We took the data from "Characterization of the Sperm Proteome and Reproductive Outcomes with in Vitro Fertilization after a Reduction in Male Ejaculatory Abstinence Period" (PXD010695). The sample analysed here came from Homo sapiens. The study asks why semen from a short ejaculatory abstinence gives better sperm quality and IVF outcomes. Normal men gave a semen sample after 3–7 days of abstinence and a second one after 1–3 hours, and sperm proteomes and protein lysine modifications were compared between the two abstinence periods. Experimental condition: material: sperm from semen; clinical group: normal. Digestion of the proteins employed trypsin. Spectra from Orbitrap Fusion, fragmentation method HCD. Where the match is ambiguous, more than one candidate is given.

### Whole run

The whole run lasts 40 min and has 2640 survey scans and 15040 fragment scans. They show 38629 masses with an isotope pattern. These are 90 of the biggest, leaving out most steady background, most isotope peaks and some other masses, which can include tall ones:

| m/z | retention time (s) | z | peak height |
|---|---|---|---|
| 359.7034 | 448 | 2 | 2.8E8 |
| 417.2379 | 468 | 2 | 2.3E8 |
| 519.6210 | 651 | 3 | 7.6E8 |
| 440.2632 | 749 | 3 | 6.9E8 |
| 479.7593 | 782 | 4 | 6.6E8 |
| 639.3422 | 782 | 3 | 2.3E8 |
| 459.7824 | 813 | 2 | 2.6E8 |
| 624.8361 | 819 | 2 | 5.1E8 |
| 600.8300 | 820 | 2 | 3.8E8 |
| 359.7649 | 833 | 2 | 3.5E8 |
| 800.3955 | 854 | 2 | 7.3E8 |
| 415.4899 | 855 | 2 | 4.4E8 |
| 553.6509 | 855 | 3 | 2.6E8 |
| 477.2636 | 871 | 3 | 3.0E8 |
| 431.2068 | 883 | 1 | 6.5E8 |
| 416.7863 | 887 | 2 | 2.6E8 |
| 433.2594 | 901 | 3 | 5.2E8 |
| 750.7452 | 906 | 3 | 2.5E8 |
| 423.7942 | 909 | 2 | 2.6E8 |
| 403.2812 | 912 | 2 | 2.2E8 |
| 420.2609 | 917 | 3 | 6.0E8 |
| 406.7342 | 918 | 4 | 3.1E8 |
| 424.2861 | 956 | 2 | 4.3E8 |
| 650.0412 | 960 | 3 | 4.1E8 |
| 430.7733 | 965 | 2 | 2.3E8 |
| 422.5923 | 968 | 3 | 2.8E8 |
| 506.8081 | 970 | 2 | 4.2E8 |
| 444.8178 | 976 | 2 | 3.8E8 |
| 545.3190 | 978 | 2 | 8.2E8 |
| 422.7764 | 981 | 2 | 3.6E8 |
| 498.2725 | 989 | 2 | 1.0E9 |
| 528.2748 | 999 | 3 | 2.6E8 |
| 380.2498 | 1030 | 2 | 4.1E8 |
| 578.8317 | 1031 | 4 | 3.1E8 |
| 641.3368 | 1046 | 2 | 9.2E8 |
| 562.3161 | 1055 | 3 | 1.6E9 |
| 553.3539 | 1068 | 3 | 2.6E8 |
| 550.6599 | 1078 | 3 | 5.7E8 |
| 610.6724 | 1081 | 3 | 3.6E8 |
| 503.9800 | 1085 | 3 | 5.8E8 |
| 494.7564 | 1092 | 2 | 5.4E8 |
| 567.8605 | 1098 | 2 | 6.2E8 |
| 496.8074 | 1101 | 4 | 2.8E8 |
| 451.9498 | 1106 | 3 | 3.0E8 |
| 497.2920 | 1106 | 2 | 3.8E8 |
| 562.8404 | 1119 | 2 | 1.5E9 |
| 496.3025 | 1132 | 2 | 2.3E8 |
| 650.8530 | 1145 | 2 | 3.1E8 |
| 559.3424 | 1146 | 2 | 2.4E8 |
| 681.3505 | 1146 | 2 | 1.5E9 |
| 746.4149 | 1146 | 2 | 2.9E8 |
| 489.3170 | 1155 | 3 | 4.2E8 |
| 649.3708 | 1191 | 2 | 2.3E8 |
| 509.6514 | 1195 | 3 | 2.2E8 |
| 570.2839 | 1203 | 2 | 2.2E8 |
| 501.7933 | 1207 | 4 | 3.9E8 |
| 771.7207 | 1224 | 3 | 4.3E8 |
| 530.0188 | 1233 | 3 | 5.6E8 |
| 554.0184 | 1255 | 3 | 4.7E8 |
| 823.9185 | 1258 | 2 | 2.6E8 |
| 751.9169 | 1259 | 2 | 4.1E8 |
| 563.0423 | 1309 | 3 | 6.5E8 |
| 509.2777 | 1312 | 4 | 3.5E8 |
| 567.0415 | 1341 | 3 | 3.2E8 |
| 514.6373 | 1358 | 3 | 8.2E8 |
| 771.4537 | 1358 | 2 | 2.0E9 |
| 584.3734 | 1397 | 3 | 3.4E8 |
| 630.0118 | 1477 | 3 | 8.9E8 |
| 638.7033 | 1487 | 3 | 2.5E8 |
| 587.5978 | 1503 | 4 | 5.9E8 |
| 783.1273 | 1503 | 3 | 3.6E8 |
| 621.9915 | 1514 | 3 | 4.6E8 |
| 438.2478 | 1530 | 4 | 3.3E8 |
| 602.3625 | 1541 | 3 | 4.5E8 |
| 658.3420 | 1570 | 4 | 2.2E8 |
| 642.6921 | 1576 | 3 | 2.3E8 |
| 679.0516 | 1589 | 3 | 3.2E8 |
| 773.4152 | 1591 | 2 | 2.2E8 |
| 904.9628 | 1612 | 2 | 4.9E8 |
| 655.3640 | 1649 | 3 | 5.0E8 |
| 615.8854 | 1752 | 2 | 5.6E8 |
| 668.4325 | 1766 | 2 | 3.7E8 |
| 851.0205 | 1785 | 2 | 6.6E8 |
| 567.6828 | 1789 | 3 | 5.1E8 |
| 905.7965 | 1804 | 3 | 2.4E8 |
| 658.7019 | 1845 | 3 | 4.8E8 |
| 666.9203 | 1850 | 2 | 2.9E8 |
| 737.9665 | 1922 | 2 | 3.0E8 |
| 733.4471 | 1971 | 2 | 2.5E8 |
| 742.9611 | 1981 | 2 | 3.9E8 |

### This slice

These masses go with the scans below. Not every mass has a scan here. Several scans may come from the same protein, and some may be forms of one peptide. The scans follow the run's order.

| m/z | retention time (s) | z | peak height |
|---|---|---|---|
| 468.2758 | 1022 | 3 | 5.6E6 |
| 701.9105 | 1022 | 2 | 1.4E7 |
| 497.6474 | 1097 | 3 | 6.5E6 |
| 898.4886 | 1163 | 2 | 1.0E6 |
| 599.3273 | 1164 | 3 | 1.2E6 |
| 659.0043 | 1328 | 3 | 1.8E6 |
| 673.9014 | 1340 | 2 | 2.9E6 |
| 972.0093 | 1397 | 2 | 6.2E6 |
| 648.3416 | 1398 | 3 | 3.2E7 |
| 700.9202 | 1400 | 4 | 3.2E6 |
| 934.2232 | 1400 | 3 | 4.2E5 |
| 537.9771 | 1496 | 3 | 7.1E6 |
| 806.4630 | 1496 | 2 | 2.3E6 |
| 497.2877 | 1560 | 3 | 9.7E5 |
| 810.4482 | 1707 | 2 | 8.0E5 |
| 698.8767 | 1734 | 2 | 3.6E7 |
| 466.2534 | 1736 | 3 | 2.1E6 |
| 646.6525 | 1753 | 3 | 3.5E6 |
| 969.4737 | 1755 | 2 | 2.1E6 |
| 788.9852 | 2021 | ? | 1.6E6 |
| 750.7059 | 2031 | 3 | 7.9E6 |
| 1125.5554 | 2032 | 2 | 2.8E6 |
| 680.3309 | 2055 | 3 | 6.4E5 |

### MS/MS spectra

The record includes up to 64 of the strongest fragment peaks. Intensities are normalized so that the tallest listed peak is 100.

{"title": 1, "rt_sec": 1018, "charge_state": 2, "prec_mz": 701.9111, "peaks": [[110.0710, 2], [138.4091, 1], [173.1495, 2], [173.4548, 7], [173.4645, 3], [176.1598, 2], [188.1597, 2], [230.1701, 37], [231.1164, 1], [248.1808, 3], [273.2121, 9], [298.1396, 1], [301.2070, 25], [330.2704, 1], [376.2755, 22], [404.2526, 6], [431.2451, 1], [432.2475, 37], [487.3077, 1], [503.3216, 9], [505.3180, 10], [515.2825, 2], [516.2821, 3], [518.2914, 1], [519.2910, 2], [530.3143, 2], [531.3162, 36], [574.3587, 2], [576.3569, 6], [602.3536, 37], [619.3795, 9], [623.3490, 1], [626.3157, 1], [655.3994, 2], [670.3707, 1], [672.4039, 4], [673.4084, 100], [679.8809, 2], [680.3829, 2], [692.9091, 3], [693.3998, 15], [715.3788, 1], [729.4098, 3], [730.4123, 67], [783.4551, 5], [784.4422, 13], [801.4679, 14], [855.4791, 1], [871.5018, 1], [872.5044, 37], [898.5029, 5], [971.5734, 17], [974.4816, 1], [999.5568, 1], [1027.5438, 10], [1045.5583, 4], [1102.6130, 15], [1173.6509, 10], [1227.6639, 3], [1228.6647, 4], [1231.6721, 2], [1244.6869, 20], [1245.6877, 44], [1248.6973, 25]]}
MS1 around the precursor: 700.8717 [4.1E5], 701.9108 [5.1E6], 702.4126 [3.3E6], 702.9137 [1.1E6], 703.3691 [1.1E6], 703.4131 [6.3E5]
Matched peaks: y4 (673.4084), b5 (730.4123), cleaved tag (230.1701), b2 (432.2475), b4 (602.3536), y6 (872.5044), b3 (531.3162), b1 (301.2070), y1 (376.2755), y7 (971.5734), y8 (1102.6130), prec-NH3(2+) (693.3998), y5 (801.4679), y5-NH3 (784.4422), y2 (505.3180), b8 (1027.5438), a3 (503.3216), a1 (273.2121), y3 (576.3569), a2 (404.2526), b7 (898.5029), y5-H2O (783.4551), prec-H2O(2+) (692.9091), a4 (574.3587), y4-H2O (655.3994), MV internal (231.1164), y6-NH3 (855.4791), PAE internal (298.1396), y2-H2O (487.3077)
Rank 1: [TMT6plex]-AMVAQPAEK[TMT6plex]
Conf.: high
Could also be: n/a
From: Protein Niban 1 (NIBAN1, Q9BZQ8)

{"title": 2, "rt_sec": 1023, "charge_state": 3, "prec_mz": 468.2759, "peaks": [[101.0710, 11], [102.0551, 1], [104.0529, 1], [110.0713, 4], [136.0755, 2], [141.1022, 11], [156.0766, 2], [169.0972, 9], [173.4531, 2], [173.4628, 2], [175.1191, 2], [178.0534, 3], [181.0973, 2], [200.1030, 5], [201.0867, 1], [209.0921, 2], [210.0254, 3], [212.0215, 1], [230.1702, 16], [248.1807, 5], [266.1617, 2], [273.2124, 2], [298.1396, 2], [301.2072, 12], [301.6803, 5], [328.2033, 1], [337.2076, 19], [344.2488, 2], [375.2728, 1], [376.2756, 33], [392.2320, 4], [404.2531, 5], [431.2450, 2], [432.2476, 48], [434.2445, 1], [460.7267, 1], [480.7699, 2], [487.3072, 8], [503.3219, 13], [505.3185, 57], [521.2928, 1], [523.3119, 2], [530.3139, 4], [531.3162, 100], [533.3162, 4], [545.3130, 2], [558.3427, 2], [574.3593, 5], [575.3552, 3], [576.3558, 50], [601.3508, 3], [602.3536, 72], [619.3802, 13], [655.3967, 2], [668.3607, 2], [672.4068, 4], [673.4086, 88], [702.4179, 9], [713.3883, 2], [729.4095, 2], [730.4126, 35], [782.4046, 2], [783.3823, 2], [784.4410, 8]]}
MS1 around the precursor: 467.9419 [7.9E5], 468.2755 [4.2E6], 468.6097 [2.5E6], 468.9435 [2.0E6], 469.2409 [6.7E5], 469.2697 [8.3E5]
Same neutral mass as scan 1, at another charge and at about the same time. The peaks in common include that scan's b2, b3, b4, b5, y1, y2, y3 and y4.
Matched peaks: b3 (531.3162), y4 (673.4086), b4 (602.3536), y2 (505.3185), y3 (576.3558), b2 (432.2476), b5 (730.4126), y1 (376.2756), y4(2+) (337.2076), cleaved tag (230.1702), a3 (503.3219), b1 (301.2072), PA-CO internal (141.1022), Imm-Q (101.0710), PA internal (169.0972), a5 (702.4179), y5-NH3 (784.4410), y2-H2O (487.3072), a2 (404.2531), a4 (574.3593), AQ internal (200.1030), y5-H2O(2+) (392.2320), y3-H2O (558.3427), a1 (273.2124), PAE internal (298.1396), b5-NH3 (713.3883), y4-H2O (655.3967), Imm-M (104.0529), AE internal (201.0867), Imm-E (102.0551), y4-H2O(2+) (328.2033)
Rank 1: [TMT6plex]-AMVAQPAEK[TMT6plex]
Conf.: high
Could also be: n/a
From: Protein Niban 1 (NIBAN1, Q9BZQ8)

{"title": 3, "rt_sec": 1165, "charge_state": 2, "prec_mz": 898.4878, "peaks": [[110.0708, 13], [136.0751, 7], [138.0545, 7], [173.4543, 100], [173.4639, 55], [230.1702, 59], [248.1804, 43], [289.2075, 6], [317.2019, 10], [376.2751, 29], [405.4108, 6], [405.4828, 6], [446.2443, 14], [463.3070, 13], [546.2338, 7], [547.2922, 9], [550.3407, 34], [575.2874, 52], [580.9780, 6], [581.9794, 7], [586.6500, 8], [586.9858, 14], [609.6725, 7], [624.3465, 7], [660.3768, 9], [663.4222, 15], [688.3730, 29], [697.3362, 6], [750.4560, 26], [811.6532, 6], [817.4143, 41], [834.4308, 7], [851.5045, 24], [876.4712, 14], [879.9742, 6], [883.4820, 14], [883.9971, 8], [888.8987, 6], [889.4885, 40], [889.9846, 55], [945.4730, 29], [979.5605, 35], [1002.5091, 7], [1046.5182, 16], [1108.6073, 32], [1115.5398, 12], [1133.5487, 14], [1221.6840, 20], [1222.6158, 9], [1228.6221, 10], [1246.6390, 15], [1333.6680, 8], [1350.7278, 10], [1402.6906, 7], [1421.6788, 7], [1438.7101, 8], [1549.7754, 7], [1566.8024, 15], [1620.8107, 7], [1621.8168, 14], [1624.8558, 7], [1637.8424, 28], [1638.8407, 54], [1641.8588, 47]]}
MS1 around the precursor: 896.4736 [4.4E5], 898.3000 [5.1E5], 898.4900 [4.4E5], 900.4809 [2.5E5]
Matched peaks: cleaved tag (230.1702), prec-H2O(2+) M+1 (889.9846), b3 (575.2874), b5 (817.4143), prec-H2O(2+) (889.4885), y7 (979.5605), y3 (550.3407), y8 (1108.6073), y1 (376.2751), b6 (945.4730), b4 (688.3730), y5 (750.4560), y6 (851.5045), y9 (1221.6840), b7 (1046.5182), y4 (663.4222), b9 (1246.6390), b8 (1133.5487), b2 (446.2443), y2 (463.3070), b8-H2O (1115.5398), b9-H2O (1228.6221), y10 (1350.7278), b1 (317.2019), a3 (547.2922), a4 (660.3768), b10 (1333.6680), b11-H2O (1402.6906), a1 (289.2075)
Rank 1: [TMT6plex]-SEEIEQTSLSSK[TMT6plex]
Conf.: high
Could also be: n/a
From: Regulator of G-protein signaling 22 (RGS22, Q8NE09)

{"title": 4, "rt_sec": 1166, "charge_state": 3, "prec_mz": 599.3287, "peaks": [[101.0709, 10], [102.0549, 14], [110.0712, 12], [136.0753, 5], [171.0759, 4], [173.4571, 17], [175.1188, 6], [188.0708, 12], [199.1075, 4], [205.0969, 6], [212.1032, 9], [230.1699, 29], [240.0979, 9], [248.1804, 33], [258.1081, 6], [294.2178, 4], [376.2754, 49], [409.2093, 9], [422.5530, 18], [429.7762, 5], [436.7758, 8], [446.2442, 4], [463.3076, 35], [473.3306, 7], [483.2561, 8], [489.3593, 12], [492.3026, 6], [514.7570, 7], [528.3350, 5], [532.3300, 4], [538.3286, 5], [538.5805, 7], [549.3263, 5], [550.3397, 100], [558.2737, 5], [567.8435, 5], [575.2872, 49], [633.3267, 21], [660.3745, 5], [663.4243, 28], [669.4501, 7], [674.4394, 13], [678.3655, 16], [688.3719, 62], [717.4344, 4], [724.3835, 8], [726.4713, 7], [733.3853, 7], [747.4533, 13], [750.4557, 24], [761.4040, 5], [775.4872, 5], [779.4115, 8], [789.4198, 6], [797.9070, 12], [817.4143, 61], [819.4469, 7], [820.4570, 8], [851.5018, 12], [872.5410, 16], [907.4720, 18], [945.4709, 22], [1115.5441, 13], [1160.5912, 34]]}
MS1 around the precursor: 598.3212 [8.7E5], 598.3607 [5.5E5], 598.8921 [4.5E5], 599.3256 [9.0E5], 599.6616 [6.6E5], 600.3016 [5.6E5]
The same neutral mass as scan 3, at another charge and at about the same time. Shared peaks include scan 3's b5, b6, y1, y2, y3, y4, y5 and y6.
Matched peaks: y3 (550.3397), b4 (688.3719), b5 (817.4143), y1 (376.2754), b3 (575.2872), y2 (463.3076), cleaved tag (230.1699), y4 (663.4243), y5 (750.4557), b6 (945.4709), Imm-E (102.0549), b8-H2O (1115.5441), y6 (851.5018), Imm-Q (101.0709), EQ-H2O internal (240.0979), EQ internal (258.1081), a5 (789.4198), a4 (660.3745), y3-H2O (532.3300), b2 (446.2442)
Rank 1: [TMT6plex]-SEEIEQTSLSSK[TMT6plex]
Conf.: high
Could also be: n/a
From: Regulator of G-protein signaling 22 (RGS22, Q8NE09)

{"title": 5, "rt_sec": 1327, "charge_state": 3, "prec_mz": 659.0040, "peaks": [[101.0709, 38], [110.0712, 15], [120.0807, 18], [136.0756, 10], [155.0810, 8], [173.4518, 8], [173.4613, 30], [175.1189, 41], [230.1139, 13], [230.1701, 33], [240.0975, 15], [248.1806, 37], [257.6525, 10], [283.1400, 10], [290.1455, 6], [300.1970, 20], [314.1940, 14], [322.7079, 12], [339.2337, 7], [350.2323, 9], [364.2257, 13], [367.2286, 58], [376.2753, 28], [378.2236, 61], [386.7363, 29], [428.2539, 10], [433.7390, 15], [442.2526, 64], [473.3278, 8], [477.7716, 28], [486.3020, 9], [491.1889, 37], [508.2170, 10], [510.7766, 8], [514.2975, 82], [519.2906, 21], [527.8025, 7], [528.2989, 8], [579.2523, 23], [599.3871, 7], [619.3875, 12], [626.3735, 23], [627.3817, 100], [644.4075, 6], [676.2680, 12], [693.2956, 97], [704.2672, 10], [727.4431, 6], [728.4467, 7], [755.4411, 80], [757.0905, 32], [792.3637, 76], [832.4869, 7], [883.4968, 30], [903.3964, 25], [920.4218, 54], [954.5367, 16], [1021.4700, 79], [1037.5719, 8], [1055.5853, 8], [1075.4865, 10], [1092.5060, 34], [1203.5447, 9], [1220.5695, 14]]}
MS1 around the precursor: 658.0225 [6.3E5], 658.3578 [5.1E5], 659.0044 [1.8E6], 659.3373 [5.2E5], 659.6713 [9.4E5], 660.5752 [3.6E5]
Matched peaks: b3 (627.3817), y5 (693.2956), b2 (514.2975), b4 (755.4411), y8 (1021.4700), y6 (792.3637), b5(2+) (442.2526), b4(2+) (378.2236), b1 (367.2286), y7 (920.4218), y1 (175.1189), Imm-Q (101.0709), y3-NH3 (491.1889), y9 (1092.5060), cleaved tag (230.1701), b5 (883.4968), b6(2+) (477.7716), y7-NH3 (903.3964), y4 (579.2523), b7-H2O(2+) (519.2906), Imm-F (120.0807), b6 (954.5367), Imm-H (110.0712), b5-NH3(2+) (433.7390), b3(2+) (314.1940), y10 (1220.5695), TQ internal (230.1139), y5-NH3 (676.2680), y9-NH3 (1075.4865), y3 (508.2170), b2(2+) (257.6525), a2 (486.3020), y10-NH3 (1203.5447), b7 (1055.5853), b7-H2O (1037.5719), b7(2+) (528.2989), a1 (339.2337), a3 (599.3871), a4 (727.4431), y2 (290.1455)
Rank 1: [TMT6plex]-HFLQQATQVNAW[Dioxidation]DR
Conf.: fairly high
Could also be: n/a
From: Nuclear pore glycoprotein p62 (NUP62, P37198)

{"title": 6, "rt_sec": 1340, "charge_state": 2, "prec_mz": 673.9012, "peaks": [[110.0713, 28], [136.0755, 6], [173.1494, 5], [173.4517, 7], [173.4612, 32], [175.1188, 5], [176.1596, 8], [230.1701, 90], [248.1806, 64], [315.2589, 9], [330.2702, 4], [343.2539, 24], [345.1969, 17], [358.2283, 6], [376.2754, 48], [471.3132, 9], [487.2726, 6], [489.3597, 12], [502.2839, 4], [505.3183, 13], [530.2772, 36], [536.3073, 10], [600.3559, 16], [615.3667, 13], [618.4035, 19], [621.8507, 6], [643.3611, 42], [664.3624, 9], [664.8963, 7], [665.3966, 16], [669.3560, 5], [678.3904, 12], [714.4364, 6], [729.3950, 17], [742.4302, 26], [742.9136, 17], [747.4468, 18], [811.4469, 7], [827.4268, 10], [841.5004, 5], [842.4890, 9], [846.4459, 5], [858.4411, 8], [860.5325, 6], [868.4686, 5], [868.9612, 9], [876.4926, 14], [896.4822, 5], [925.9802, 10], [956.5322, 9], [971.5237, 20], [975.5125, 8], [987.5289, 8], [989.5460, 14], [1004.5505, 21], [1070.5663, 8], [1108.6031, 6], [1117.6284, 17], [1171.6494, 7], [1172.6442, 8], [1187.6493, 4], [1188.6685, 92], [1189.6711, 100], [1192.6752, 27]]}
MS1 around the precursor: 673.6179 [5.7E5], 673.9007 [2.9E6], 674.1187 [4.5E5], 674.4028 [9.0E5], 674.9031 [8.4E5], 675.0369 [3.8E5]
Matched peaks: cleaved tag (230.1701), y1 (376.2754), b1 (343.2539), y6 (1004.5505), b6 (971.5237), y3 (618.4035), y4 (747.4468), b4 (729.3950), b3 (600.3559), y5 (876.4926), y2 (505.3183), b5 (842.4890), b2 (471.3132), a1 (315.2589), y6-NH3 (987.5289), prec-H2O(2+) (664.8963)
Rank 1: [TMT6plex]-IQEELEK[TMT6plex]
Conf.: low
Could also be: [TMT6plex]-LQEELEK[TMT6plex] [low]
The sequence fits with Ile and with Leu.
From: Regulator of G-protein signaling 22 (RGS22, Q8NE09) (or a close relative)

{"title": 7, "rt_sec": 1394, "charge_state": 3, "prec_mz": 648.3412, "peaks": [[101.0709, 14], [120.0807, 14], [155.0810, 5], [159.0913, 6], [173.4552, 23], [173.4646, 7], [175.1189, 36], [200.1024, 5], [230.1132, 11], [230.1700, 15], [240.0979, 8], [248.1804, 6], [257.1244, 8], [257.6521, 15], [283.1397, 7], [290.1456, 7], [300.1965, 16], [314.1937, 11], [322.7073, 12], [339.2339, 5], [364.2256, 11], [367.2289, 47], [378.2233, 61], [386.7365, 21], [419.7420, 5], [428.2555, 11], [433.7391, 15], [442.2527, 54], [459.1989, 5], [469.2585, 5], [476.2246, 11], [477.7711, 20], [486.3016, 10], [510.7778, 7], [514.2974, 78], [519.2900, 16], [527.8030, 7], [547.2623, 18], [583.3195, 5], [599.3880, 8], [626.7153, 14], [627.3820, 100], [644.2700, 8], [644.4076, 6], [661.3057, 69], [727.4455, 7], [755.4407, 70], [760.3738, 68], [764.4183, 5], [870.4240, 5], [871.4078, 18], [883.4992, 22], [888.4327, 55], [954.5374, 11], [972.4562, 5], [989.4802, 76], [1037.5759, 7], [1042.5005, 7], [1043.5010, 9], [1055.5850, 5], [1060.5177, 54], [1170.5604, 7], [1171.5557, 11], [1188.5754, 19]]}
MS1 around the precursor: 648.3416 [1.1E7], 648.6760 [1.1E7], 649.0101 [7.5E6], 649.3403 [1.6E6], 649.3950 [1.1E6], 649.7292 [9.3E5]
Relative to scan 5, this peptide measures about 31.99 Da lighter. Recurring here: scan 5's b4(2+), b5, b5(2+), b6, b6(2+), b7, y1 and y2. Shifted by that mass: scan 5's y3 to 476.2246, y4 to 547.2623, y5 to 661.3057, y6 to 760.3738, y7 to 888.4327.
Matched peaks: b3 (627.3820), b2 (514.2974), y8 (989.4802), b4 (755.4407), y5 (661.3057), y6 (760.3738), b4(2+) (378.2233), y7 (888.4327), y9 (1060.5177), b5(2+) (442.2527), b1 (367.2289), y1 (175.1189), b5 (883.4992), b6(2+) (477.7711), y10 (1188.5754), y7-NH3 (871.4078), y4 (547.2623), b7-H2O(2+) (519.2900), cleaved tag (230.1700), b5-NH3(2+) (433.7391), b2(2+) (257.6521), Imm-Q (101.0709), Imm-F (120.0807), y10-NH3 (1171.5557), b6 (954.5374), y3 (476.2246), TQ internal (230.1132), b3(2+) (314.1937), a2 (486.3016), a3 (599.3880), QQ internal (257.1244), b7-H2O (1037.5759), y10-H2O (1170.5604), a4 (727.4455), y2 (290.1456), y9-H2O (1042.5005), Imm-W (159.0913), b6-NH3(2+) (469.2585), a1 (339.2339), y8-NH3 (972.4562), y3-NH3 (459.1989), b8-H2O(2+) (583.3195), y7-H2O (870.4240), b7 (1055.5850), QA internal (200.1024)
Rank 1: [TMT6plex]-HFLQQATQVNAWDR
Conf.: high
Could also be: n/a
From: Nuclear pore glycoprotein p62 (NUP62, P37198)

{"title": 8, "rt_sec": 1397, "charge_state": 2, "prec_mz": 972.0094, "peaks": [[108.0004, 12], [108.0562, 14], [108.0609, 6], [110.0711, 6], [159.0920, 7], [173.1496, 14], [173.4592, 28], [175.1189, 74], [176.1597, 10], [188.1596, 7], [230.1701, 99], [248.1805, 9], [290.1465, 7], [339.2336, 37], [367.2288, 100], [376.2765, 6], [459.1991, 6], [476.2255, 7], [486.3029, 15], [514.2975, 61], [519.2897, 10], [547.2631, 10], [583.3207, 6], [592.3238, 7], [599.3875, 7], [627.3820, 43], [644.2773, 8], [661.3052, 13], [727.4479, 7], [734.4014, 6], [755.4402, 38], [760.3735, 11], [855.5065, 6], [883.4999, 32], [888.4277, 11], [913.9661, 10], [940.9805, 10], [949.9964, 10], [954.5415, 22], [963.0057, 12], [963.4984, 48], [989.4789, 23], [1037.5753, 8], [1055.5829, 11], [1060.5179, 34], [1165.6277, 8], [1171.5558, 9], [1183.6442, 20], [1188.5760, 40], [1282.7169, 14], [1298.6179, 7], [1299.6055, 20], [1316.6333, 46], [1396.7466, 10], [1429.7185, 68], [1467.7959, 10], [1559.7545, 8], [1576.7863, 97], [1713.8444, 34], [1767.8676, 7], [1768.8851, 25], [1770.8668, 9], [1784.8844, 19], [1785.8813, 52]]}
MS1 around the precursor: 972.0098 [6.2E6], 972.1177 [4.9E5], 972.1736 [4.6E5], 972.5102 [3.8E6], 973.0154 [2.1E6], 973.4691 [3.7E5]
Same neutral mass as scan 7, at another charge and at about the same time. Shared peaks include that scan's y3, y4, y5, y6, y7, y8, y9 and y10.
Matched peaks: b1 (367.2288), cleaved tag (230.1701), y13 (1576.7863), y1 (175.1189), y12 (1429.7185), b2 (514.2975), prec-NH3(2+) (963.4984), y11 (1316.6333), b3 (627.3820), y10 (1188.5760), b4 (755.4402), a1 (339.2336), y9 (1060.5179), b5 (883.4999), b13 (1768.8851), y8 (989.4789), b6 (954.5415), y11-NH3 (1299.6055), b8 (1183.6442), a2 (486.3029), b9 (1282.7169), y5 (661.3052), prec-H2O(2+) (963.0057), b7 (1055.5829), y7 (888.4277), y6 (760.3735), y4 (547.2631), b10 (1396.7466), b7-H2O(2+) (519.2897), b11 (1467.7959), y10-NH3 (1171.5558), y5-NH3 (644.2773), y13-NH3 (1559.7545), b7-H2O (1037.5753), b8-H2O (1165.6277), a3 (599.3875), Imm-W (159.0920), y3 (476.2255), y11-H2O (1298.6179), y2 (290.1465), b8(2+) (592.3238), a4 (727.4479), y3-NH3 (459.1991), b8-H2O(2+) (583.3207), Imm-H (110.0711), a5 (855.5065), b11(2+) (734.4014)
Rank 1: [TMT6plex]-HFLQQATQVNAWDR
Conf.: high
Could also be: n/a
From: Nuclear pore glycoprotein p62 (NUP62, P37198)

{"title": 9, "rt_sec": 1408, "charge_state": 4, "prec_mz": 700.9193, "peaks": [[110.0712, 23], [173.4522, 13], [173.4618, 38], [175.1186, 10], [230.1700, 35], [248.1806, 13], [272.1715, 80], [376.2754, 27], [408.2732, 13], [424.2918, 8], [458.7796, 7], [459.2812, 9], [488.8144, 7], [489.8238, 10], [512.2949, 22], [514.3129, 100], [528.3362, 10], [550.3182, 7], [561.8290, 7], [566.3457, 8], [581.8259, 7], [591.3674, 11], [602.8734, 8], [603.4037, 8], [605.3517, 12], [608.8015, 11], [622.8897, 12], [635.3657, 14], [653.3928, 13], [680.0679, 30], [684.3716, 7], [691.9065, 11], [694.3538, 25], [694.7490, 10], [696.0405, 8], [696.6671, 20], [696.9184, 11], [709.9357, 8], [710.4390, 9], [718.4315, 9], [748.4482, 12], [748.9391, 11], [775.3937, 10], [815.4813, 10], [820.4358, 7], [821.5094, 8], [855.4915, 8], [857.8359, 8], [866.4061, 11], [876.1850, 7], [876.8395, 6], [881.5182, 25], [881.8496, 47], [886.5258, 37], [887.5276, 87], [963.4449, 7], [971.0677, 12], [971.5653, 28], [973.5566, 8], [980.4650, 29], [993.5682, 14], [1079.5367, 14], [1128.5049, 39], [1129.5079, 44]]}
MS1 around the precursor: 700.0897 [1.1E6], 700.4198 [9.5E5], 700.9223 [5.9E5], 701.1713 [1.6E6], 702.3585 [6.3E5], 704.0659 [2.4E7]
Matched peaks: b5(2+) (514.3129), y12(2+) (887.5276), cleaved tag (230.1700), y1 (376.2754), prec-NH3(4+) (696.6671), y14(2+) (993.5682), b8(2+) (635.3657), b3(2+) (408.2732), y7(2+) (653.3928), b10(2+) (748.4482), b9(2+) (691.9065), prec-NH3(4+) M+1 (696.9184), y8(2+) M+1 (710.4390), y8(2+) (709.9357), y3(2+) (424.2918), y4(2+) (488.8144)
Rank 1: [TMT6plex]-DLK[TMT6plex]PN[Deamidated]GANILVTEENK[TMT6plex]K[TMT6plex]
Conf.: high
Could also be: n/a
From: E3 ubiquitin-protein ligase HUWE1 (HUWE1, Q7Z6Z7)

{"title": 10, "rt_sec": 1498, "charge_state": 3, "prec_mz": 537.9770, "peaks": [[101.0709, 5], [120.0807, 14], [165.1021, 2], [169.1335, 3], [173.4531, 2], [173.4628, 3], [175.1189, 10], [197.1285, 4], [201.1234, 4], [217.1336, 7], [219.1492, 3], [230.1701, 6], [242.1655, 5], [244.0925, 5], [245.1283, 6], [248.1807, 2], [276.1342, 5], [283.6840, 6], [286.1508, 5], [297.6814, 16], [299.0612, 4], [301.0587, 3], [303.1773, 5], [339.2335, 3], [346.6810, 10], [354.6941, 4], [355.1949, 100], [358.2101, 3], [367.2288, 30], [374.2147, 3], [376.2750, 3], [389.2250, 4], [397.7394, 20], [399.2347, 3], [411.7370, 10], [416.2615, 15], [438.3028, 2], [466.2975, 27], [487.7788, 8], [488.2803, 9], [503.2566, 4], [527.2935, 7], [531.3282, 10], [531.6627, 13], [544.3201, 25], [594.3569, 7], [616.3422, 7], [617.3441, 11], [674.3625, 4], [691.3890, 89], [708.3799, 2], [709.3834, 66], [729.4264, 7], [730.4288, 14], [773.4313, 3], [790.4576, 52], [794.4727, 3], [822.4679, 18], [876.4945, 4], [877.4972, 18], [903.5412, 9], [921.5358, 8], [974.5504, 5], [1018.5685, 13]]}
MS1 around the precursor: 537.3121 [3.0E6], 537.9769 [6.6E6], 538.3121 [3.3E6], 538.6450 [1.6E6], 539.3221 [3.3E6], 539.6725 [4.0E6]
Matched peaks: b4(2+) (355.1949), y5 (691.3890), b4 (709.3834), y6 (790.4576), b1 (367.2288), b2 (466.2975), y4 (544.3201), b5 (822.4679), b3(2+) (297.6814), y3 (416.2615), Imm-F (120.0807), y8 (1018.5685), y1 (175.1189), b5(2+) (411.7370), b4-NH3(2+) (346.6810), y7 (903.5412), b6 (921.5358), b3 (594.3569), y4-NH3 (527.2935), cleaved tag (230.1701), FQ internal (276.1342), QD internal (244.0925), y2 (303.1773), y2-NH3 (286.1508), Imm-Q (101.0709), y5-NH3 (674.3625), y3-NH3 (399.2347), a1 (339.2335), y6-NH3 (773.4313), a5 (794.4727), a2 (438.3028)
Rank 1: [TMT6plex]-HVQDIVFQLQR
Conf.: high
Could also be: n/a
From: PRKCA-binding protein (PICK1, Q9NRD5)

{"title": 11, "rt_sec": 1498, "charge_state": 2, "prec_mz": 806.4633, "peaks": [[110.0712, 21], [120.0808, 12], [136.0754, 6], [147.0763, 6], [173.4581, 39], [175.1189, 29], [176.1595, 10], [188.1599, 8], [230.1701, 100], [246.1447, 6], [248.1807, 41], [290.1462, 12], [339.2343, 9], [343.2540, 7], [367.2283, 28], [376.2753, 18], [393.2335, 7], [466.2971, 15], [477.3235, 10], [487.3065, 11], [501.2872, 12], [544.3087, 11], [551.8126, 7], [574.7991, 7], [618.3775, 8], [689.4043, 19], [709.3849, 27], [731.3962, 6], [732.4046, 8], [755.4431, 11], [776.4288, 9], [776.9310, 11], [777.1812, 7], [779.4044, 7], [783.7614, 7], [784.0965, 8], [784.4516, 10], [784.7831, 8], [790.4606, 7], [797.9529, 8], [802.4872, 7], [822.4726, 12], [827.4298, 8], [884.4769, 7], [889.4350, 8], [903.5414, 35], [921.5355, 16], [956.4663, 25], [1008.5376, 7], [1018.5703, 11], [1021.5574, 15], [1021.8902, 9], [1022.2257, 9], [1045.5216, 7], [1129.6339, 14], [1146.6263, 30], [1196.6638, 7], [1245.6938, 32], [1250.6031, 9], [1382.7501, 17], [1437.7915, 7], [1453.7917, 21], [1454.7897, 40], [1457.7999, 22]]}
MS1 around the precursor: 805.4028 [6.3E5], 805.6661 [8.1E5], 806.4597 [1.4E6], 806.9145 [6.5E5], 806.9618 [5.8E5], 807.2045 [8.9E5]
Same neutral mass as scan 10, at another charge and at about the same time. The peaks in common include scan 10's b2, b4, b5, b6, y1, y6, y7 and y8.
Matched peaks: cleaved tag (230.1701), y7 (903.5414), y10 (1245.6938), y9 (1146.6263), y1 (175.1189), b1 (367.2283), b4 (709.3849), Imm-H (110.0712), b6 (921.5355), b2 (466.2971), b5 (822.4726), Imm-F (120.0808), y8 (1018.5703), a1 (339.2343), prec-NH3(2+) (797.9529), y6 (790.4606), b8 (1196.6638)
Rank 1: [TMT6plex]-HVQDIVFQLQR
Conf.: high
Could also be: n/a
From: PRKCA-binding protein (PICK1, Q9NRD5)

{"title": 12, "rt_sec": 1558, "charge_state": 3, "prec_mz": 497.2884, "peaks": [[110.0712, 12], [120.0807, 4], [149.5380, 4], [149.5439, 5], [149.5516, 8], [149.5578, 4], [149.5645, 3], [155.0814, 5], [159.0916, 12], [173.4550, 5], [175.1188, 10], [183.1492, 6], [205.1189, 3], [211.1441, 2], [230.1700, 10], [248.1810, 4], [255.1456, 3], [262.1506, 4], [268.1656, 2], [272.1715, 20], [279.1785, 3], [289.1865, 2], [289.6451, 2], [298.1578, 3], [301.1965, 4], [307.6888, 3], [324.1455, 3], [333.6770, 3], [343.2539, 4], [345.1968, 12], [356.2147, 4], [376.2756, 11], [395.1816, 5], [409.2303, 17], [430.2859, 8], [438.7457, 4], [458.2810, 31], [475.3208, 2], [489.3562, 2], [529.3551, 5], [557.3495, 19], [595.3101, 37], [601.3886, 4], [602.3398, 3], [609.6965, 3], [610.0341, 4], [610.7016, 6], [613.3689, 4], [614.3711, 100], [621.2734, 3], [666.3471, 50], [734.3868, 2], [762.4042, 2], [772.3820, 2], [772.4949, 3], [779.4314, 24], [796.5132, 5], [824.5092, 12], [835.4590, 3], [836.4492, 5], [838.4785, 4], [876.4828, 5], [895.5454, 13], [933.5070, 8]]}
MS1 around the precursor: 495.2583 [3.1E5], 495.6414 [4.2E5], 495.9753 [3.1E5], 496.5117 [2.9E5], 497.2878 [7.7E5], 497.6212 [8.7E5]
Matched peaks: b4 (614.3711), y5 (666.3471), y4 (595.3101), b2 (458.2810), y6 (779.4314), y2 (272.1715), b3 (557.3495), y3 (409.2303), b7 (895.5454), Imm-W (159.0916), b1 (345.1968), Imm-H (110.0712), b6 (824.5092), cleaved tag (230.1700), y1 (175.1188), a2 (430.2859), y8 (933.5070), PL-CO internal (183.1492), y7 (876.4828), a6 (796.5132), AWH internal (395.1816), GP internal (155.0814), a3 (529.3551), y7(2+) (438.7457), y2-NH3 (255.1456), WH internal (324.1455), y3(2+) (205.1189), y5(2+) (333.6770), y4(2+) (298.1578), y4-NH3(2+) (289.6451), PL internal (211.1441), y6-NH3 (762.4042), GPL internal (268.1656)
Rank 1: [TMT6plex]-DLVGPLAWHPR
Conf.: high
Could also be: n/a
From: NAD-dependent protein deacetylase sirtuin-3, mitochondrial (SIRT3, Q9NTG7)

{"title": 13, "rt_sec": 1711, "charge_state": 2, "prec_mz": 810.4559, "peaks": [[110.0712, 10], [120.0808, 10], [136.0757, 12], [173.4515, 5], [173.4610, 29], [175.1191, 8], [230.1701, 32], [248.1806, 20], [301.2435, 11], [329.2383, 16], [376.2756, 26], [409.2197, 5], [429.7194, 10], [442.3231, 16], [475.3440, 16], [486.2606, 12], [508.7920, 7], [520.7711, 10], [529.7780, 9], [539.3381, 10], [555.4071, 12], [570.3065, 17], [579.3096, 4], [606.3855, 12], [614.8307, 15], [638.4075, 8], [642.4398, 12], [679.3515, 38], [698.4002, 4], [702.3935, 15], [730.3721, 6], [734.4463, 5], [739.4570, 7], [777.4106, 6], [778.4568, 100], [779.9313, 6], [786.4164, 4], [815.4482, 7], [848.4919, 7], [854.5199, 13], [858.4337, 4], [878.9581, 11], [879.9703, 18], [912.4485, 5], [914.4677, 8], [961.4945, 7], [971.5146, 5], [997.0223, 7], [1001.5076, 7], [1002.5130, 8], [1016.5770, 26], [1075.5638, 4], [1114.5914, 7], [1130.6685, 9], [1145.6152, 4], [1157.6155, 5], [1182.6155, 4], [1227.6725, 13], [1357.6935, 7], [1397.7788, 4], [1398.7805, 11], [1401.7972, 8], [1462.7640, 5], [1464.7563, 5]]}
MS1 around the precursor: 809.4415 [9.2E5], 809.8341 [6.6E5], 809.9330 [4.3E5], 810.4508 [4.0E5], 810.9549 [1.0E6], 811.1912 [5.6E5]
Matched peaks: prec-CH4SO(2+) (778.4568), cleaved tag (230.1701), b1 (329.2383), b2 (442.3231), y6-CH4SO (702.3935), y11-CH4SO (1227.6725), b6 (854.5199), b4 (642.4398), b3 (555.4071), Imm-Y (136.0757), a1 (301.2435), b8 (1130.6685), y1 (175.1191), y8-CH4SO (914.4677), y9-CH4SO M+1 (1002.5130), y9-CH4SO (1001.5076), y10-CH4SO (1114.5914)
Rank 1: [TMT6plex]-VLLSPDYLPAM[Oxidation]R
Conf.: fairly high
Could also be: n/a
From: E3 ubiquitin-protein ligase HUWE1 (HUWE1, Q7Z6Z7)

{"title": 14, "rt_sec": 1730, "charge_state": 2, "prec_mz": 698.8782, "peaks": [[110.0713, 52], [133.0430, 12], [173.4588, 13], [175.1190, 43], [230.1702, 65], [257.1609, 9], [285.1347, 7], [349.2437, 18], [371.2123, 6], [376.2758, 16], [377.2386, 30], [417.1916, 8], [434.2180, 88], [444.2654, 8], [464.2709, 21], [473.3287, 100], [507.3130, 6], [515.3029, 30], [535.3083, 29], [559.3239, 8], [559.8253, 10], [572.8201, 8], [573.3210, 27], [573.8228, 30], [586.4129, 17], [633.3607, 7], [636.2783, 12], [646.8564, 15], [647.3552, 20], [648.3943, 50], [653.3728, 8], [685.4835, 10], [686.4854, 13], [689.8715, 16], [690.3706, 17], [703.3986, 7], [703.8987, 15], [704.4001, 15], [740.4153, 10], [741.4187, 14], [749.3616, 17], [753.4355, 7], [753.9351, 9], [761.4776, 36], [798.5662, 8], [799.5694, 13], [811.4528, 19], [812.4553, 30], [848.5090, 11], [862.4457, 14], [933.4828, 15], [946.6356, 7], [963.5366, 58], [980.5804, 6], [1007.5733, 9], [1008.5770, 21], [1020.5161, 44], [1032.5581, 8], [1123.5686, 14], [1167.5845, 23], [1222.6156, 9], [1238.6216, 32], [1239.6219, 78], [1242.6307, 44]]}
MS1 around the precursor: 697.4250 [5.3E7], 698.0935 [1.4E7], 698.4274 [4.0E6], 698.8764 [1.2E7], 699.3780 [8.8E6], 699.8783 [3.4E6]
Matched peaks: y3 (434.2180), cleaved tag (230.1702), b7 (963.5366), b4 (648.3943), y9 (1020.5161), y1 (175.1190), b5 (761.4776), b1 (377.2386), b3 (535.3083), b2 (464.2709), a1 (349.2437), y6 (749.3616), prec-NH3(2+) (690.3706), prec-H2O(2+) (689.8715), y8 (933.4828), b8 (1123.5686), y7 (862.4457), y5 (636.2783), Imm-C(cam) (133.0430), b6 (848.5090), y2-NH3 (257.1609), y3-NH3 (417.1916), a3 (507.3130)
Rank 1: [TMT6plex]-FSALLSDC[Carbamidomethyl]VR
Conf.: high
Could also be: n/a
From: Protein Niban 1 (NIBAN1, Q9BZQ8)

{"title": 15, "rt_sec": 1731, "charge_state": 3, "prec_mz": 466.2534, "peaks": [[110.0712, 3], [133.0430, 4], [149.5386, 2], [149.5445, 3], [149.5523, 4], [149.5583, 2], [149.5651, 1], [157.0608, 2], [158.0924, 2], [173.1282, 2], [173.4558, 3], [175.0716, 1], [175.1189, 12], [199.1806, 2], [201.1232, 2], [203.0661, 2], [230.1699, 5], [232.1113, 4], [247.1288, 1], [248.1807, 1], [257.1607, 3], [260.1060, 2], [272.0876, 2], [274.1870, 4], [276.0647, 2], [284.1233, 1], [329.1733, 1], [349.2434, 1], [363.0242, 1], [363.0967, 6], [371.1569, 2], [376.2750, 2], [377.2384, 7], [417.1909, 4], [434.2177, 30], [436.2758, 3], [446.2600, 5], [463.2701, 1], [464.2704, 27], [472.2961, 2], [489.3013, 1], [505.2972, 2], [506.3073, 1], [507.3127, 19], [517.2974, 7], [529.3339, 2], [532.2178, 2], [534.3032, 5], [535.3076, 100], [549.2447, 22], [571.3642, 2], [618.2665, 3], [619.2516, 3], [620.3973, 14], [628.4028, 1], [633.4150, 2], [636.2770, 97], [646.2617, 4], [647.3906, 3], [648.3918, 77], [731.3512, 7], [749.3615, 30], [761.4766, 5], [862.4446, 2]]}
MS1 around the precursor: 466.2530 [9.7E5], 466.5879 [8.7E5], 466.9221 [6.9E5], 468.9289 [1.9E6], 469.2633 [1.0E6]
Same neutral mass as scan 14, in a different charge state and at about the same time. The peaks in common include that scan's b3, b4, b5, y1, y3, y5, y6 and y7.
Matched peaks: b3 (535.3076), y5 (636.2770), b4 (648.3918), y6 (749.3615), y3 (434.2177), b2 (464.2704), y4 (549.2447), a3 (507.3127), a4 (620.3973), y1 (175.1189), b3-H2O (517.2974), y6-H2O (731.3512), b1 (377.2384), SDC[Carbamidomethyl] internal (363.0967), cleaved tag (230.1699), b5 (761.4766), b2-H2O (446.2600), y2 (274.1870), Imm-C(cam) (133.0430), C[Carbamidomethyl]V-CO internal (232.1113), y3-NH3 (417.1909), y2-NH3 (257.1607), y5-H2O (618.2665), a2 (436.2758), y5-NH3 (619.2516), SD internal (203.0661), y1-NH3 (158.0924), LS internal (201.1232), y7 (862.4446), LS-CO internal (173.1282), C[Carbamidomethyl]V internal (260.1060), DC[Carbamidomethyl] internal (276.0647), y4-NH3 (532.2178), SD-CO internal (175.0716), a1 (349.2434)
Rank 1: [TMT6plex]-FSALLSDC[Carbamidomethyl]VR
Conf.: high
Could also be: n/a
From: Protein Niban 1 (NIBAN1, Q9BZQ8)

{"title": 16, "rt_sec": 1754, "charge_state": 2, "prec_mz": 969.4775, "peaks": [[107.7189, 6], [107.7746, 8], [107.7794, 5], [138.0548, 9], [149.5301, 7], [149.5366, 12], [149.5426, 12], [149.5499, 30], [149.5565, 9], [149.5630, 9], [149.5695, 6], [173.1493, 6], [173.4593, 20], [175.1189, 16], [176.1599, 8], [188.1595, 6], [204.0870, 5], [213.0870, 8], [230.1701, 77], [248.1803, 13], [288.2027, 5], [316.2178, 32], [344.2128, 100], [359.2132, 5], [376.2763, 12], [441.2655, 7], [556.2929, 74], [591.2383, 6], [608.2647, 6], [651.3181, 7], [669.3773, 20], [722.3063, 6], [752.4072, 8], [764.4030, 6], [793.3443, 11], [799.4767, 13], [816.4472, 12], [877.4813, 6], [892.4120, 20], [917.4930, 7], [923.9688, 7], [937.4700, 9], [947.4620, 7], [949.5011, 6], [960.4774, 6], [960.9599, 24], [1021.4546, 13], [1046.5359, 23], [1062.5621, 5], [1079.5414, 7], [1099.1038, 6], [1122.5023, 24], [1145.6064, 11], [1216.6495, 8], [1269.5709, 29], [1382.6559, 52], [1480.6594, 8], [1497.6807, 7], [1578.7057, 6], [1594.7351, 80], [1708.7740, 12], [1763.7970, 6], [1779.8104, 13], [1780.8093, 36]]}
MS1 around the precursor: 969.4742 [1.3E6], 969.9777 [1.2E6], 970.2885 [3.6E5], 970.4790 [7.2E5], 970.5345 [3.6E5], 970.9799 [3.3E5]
Matched peaks: b1 (344.2128), y13 (1594.7351), cleaved tag (230.1701), b3 (556.2929), y11 (1382.6559), a1 (316.2178), y10 (1269.5709), prec-NH3(2+) (960.9599), y9 (1122.5023), b7 (1046.5359), y7 (892.4120), b4 (669.3773), y1 (175.1189), y8 (1021.4546), b5 (816.4472), y6 (793.3443), b8 (1145.6064), b9 (1216.6495), PD internal (213.0870), y12-NH3 (1480.6594), y12 (1497.6807), b6 (917.4930), b2 (441.2655), prec-H2O(2+) (960.4774), y4 (608.2647), y4-NH3 (591.2383), y5 (722.3063), y2 (288.2027)
Rank 1: [TMT6plex]-NPDIFTEVANC[Carbamidomethyl]C[Carbamidomethyl]IR
Conf.: high
Could also be: n/a
From: E3 ubiquitin-protein ligase HUWE1 (HUWE1, Q7Z6Z7)

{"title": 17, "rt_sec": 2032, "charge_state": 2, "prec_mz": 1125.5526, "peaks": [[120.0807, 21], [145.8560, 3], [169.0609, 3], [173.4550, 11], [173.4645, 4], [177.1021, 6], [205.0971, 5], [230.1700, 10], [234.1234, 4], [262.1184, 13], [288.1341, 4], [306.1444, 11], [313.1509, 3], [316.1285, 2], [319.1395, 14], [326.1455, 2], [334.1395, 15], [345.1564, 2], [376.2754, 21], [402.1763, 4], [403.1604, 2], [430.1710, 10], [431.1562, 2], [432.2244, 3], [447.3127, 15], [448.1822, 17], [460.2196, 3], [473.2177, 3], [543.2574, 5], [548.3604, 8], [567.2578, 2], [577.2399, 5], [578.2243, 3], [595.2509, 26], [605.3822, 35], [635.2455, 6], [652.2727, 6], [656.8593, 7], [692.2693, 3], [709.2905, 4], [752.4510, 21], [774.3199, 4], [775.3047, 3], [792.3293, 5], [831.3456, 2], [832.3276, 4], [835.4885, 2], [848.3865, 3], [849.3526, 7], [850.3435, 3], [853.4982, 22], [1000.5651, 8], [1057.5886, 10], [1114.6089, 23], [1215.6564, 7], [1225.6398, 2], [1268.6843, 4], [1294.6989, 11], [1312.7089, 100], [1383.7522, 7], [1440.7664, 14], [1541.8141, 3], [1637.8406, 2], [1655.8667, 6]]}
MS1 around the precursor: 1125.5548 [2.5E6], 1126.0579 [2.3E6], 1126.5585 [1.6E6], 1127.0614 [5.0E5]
Matched peaks: y11 (1312.7089), y4 (605.3822), b5 (595.2509), y9 (1114.6089), y6 (853.4982), y1 (376.2754), Imm-F (120.0807), y5 (752.4510), b4 (448.1822), b3 (334.1395), y2 (447.3127), y13 (1440.7664), GFN internal (319.1395), FN internal (262.1184), y11-H2O (1294.6989), a3 (306.1444), y8 (1057.5886), cleaved tag (230.1700), b4-H2O (430.1710), y7 (1000.5651), y3 (548.3604), b9-H2O (849.3526), y11(2+) (656.8593), y12 (1383.7522), y10 (1215.6564), y16 (1655.8667), b6 (652.2727), b6-NH3 (635.2455), GF-CO internal (177.1021), b5-H2O (577.2399), b8-H2O (792.3293), GF internal (205.0971), FN-CO internal (234.1234), b7 (709.2905), b7-NH3 (692.2693), b9-NH3 (850.3435), b2-H2O (169.0609), y14 (1541.8141), b5-NH3 (578.2243), PTGGF internal (460.2196), PTGG internal (313.1509), b4-NH3 (431.1562), y16-H2O (1637.8406), a5 (567.2578), y6-H2O (835.4885), b3-H2O (316.1285)
Rank 1: [Acetyl]-SGFNFGGTGAPTGGFTFGTAK[TMT6plex]
Conf.: high
Could also be: n/a
From: Nuclear pore glycoprotein p62 (NUP62, P37198)

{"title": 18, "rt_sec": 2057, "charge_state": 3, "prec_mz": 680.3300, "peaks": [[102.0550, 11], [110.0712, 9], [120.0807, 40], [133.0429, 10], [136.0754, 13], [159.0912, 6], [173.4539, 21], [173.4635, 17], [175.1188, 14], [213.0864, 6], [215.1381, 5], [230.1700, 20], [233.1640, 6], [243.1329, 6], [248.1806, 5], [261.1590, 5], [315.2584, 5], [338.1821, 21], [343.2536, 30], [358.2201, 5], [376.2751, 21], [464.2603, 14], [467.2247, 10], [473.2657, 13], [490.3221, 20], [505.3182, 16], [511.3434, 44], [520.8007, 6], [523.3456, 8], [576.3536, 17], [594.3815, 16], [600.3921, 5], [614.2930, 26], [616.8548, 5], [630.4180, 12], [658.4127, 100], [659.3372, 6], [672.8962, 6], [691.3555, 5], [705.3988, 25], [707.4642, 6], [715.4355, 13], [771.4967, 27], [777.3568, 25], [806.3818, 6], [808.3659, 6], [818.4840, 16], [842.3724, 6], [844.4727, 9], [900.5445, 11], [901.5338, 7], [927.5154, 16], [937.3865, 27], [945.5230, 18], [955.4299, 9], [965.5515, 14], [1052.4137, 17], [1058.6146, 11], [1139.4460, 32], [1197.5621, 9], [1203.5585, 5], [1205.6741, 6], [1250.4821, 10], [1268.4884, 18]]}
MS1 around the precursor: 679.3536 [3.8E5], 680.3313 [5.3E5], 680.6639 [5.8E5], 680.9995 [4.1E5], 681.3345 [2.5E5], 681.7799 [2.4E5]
Matched peaks: b4 (658.4127), b3 (511.3434), Imm-F (120.0807), y8 (1139.4460), b1 (343.2536), b5 (771.4967), y6 (937.3865), y4 (614.2930), y5 (777.3568), y2 (338.1821), cleaved tag (230.1700), y9 (1268.4884), y7 (1052.4137), y1 (175.1188), Imm-Y (136.0754), a4 (630.4180), Imm-E (102.0550), b6 (900.5445), y3 (467.2247), y9-H2O (1250.4821), Imm-C(cam) (133.0429), FL-CO internal (233.1640), LE internal (243.1329), a1 (315.2584), LE-CO internal (215.1381), FL internal (261.1590)
Rank 1: [TMT6plex]-LPAFLESDC[Carbamidomethyl]YFEYR
Conf.: high
Could also be: n/a
From: Regulator of G-protein signaling 22 (RGS22, Q8NE09)

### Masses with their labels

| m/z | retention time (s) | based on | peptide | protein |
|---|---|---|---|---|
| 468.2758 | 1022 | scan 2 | [TMT6plex]-AMVAQPAEK[TMT6plex] | NIBAN1 |
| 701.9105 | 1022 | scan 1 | [TMT6plex]-AMVAQPAEK[TMT6plex] | NIBAN1 |
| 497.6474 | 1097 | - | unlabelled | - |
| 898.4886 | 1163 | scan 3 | [TMT6plex]-SEEIEQTSLSSK[TMT6plex] | RGS22 |
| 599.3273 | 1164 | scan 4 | [TMT6plex]-SEEIEQTSLSSK[TMT6plex] | RGS22 |
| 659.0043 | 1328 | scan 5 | [TMT6plex]-HFLQQATQVNAW[Dioxidation]DR | NUP62 |
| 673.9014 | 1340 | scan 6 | [TMT6plex]-IQEELEK[TMT6plex] (I or L uncertain) | RGS22 (or a close relative) |
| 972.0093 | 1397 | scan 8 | [TMT6plex]-HFLQQATQVNAWDR | NUP62 |
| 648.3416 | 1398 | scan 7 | [TMT6plex]-HFLQQATQVNAWDR | NUP62 |
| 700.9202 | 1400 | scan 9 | [TMT6plex]-DLK[TMT6plex]PN[Deamidated]GANILVTEENK[TMT6plex]K[TMT6plex] | HUWE1 |
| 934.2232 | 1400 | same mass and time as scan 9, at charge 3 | [TMT6plex]-DLK[TMT6plex]PN[Deamidated]GANILVTEENK[TMT6plex]K[TMT6plex] | HUWE1 |
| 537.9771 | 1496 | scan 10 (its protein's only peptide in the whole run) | [TMT6plex]-HVQDIVFQLQR | PICK1 (rests on one peptide) |
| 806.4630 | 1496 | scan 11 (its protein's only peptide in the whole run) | [TMT6plex]-HVQDIVFQLQR | PICK1 (rests on one peptide) |
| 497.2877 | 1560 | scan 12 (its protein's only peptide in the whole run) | [TMT6plex]-DLVGPLAWHPR | SIRT3 (rests on one peptide) |
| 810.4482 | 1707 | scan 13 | [TMT6plex]-VLLSPDYLPAM[Oxidation]R | HUWE1 |
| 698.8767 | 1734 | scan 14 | [TMT6plex]-FSALLSDC[Carbamidomethyl]VR | NIBAN1 |
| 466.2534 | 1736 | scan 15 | [TMT6plex]-FSALLSDC[Carbamidomethyl]VR | NIBAN1 |
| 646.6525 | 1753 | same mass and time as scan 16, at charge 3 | [TMT6plex]-NPDIFTEVANC[Carbamidomethyl]C[Carbamidomethyl]IR | HUWE1 |
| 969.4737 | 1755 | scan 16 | [TMT6plex]-NPDIFTEVANC[Carbamidomethyl]C[Carbamidomethyl]IR | HUWE1 |
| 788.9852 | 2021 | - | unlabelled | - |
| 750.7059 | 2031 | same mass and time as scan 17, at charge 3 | [Acetyl]-SGFNFGGTGAPTGGFTFGTAK[TMT6plex] | NUP62 |
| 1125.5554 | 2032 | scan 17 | [Acetyl]-SGFNFGGTGAPTGGFTFGTAK[TMT6plex] | NUP62 |
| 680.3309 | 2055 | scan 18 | [TMT6plex]-LPAFLESDC[Carbamidomethyl]YFEYR | RGS22 |

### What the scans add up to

- Scans 1, 2, 14 and 15: 2 peptides of Protein Niban 1 (NIBAN1, Q9BZQ8). These scans cover residues 187-196 and 329-337 of its 928 residues.
- Scans 3, 4, 6 and 18: 3 peptides of Regulator of G-protein signaling 22 (RGS22, Q8NE09). These scans cover residues 129-142, 377-388 and 1226-1232 of its 1264 residues. 1 of the peptides could also come from a close relative.
- Scans 5, 7, 8 and 17: 2 peptides of Nuclear pore glycoprotein p62 (NUP62, P37198). These scans cover residues 2-22 and 350-363 of its 522 residues.
- Scans 9, 13 and 16: 3 peptides of E3 ubiquitin-protein ligase HUWE1 (HUWE1, Q7Z6Z7). These scans cover residues 633-644, 1881-1894 and 4188-4204 of its 4374 residues.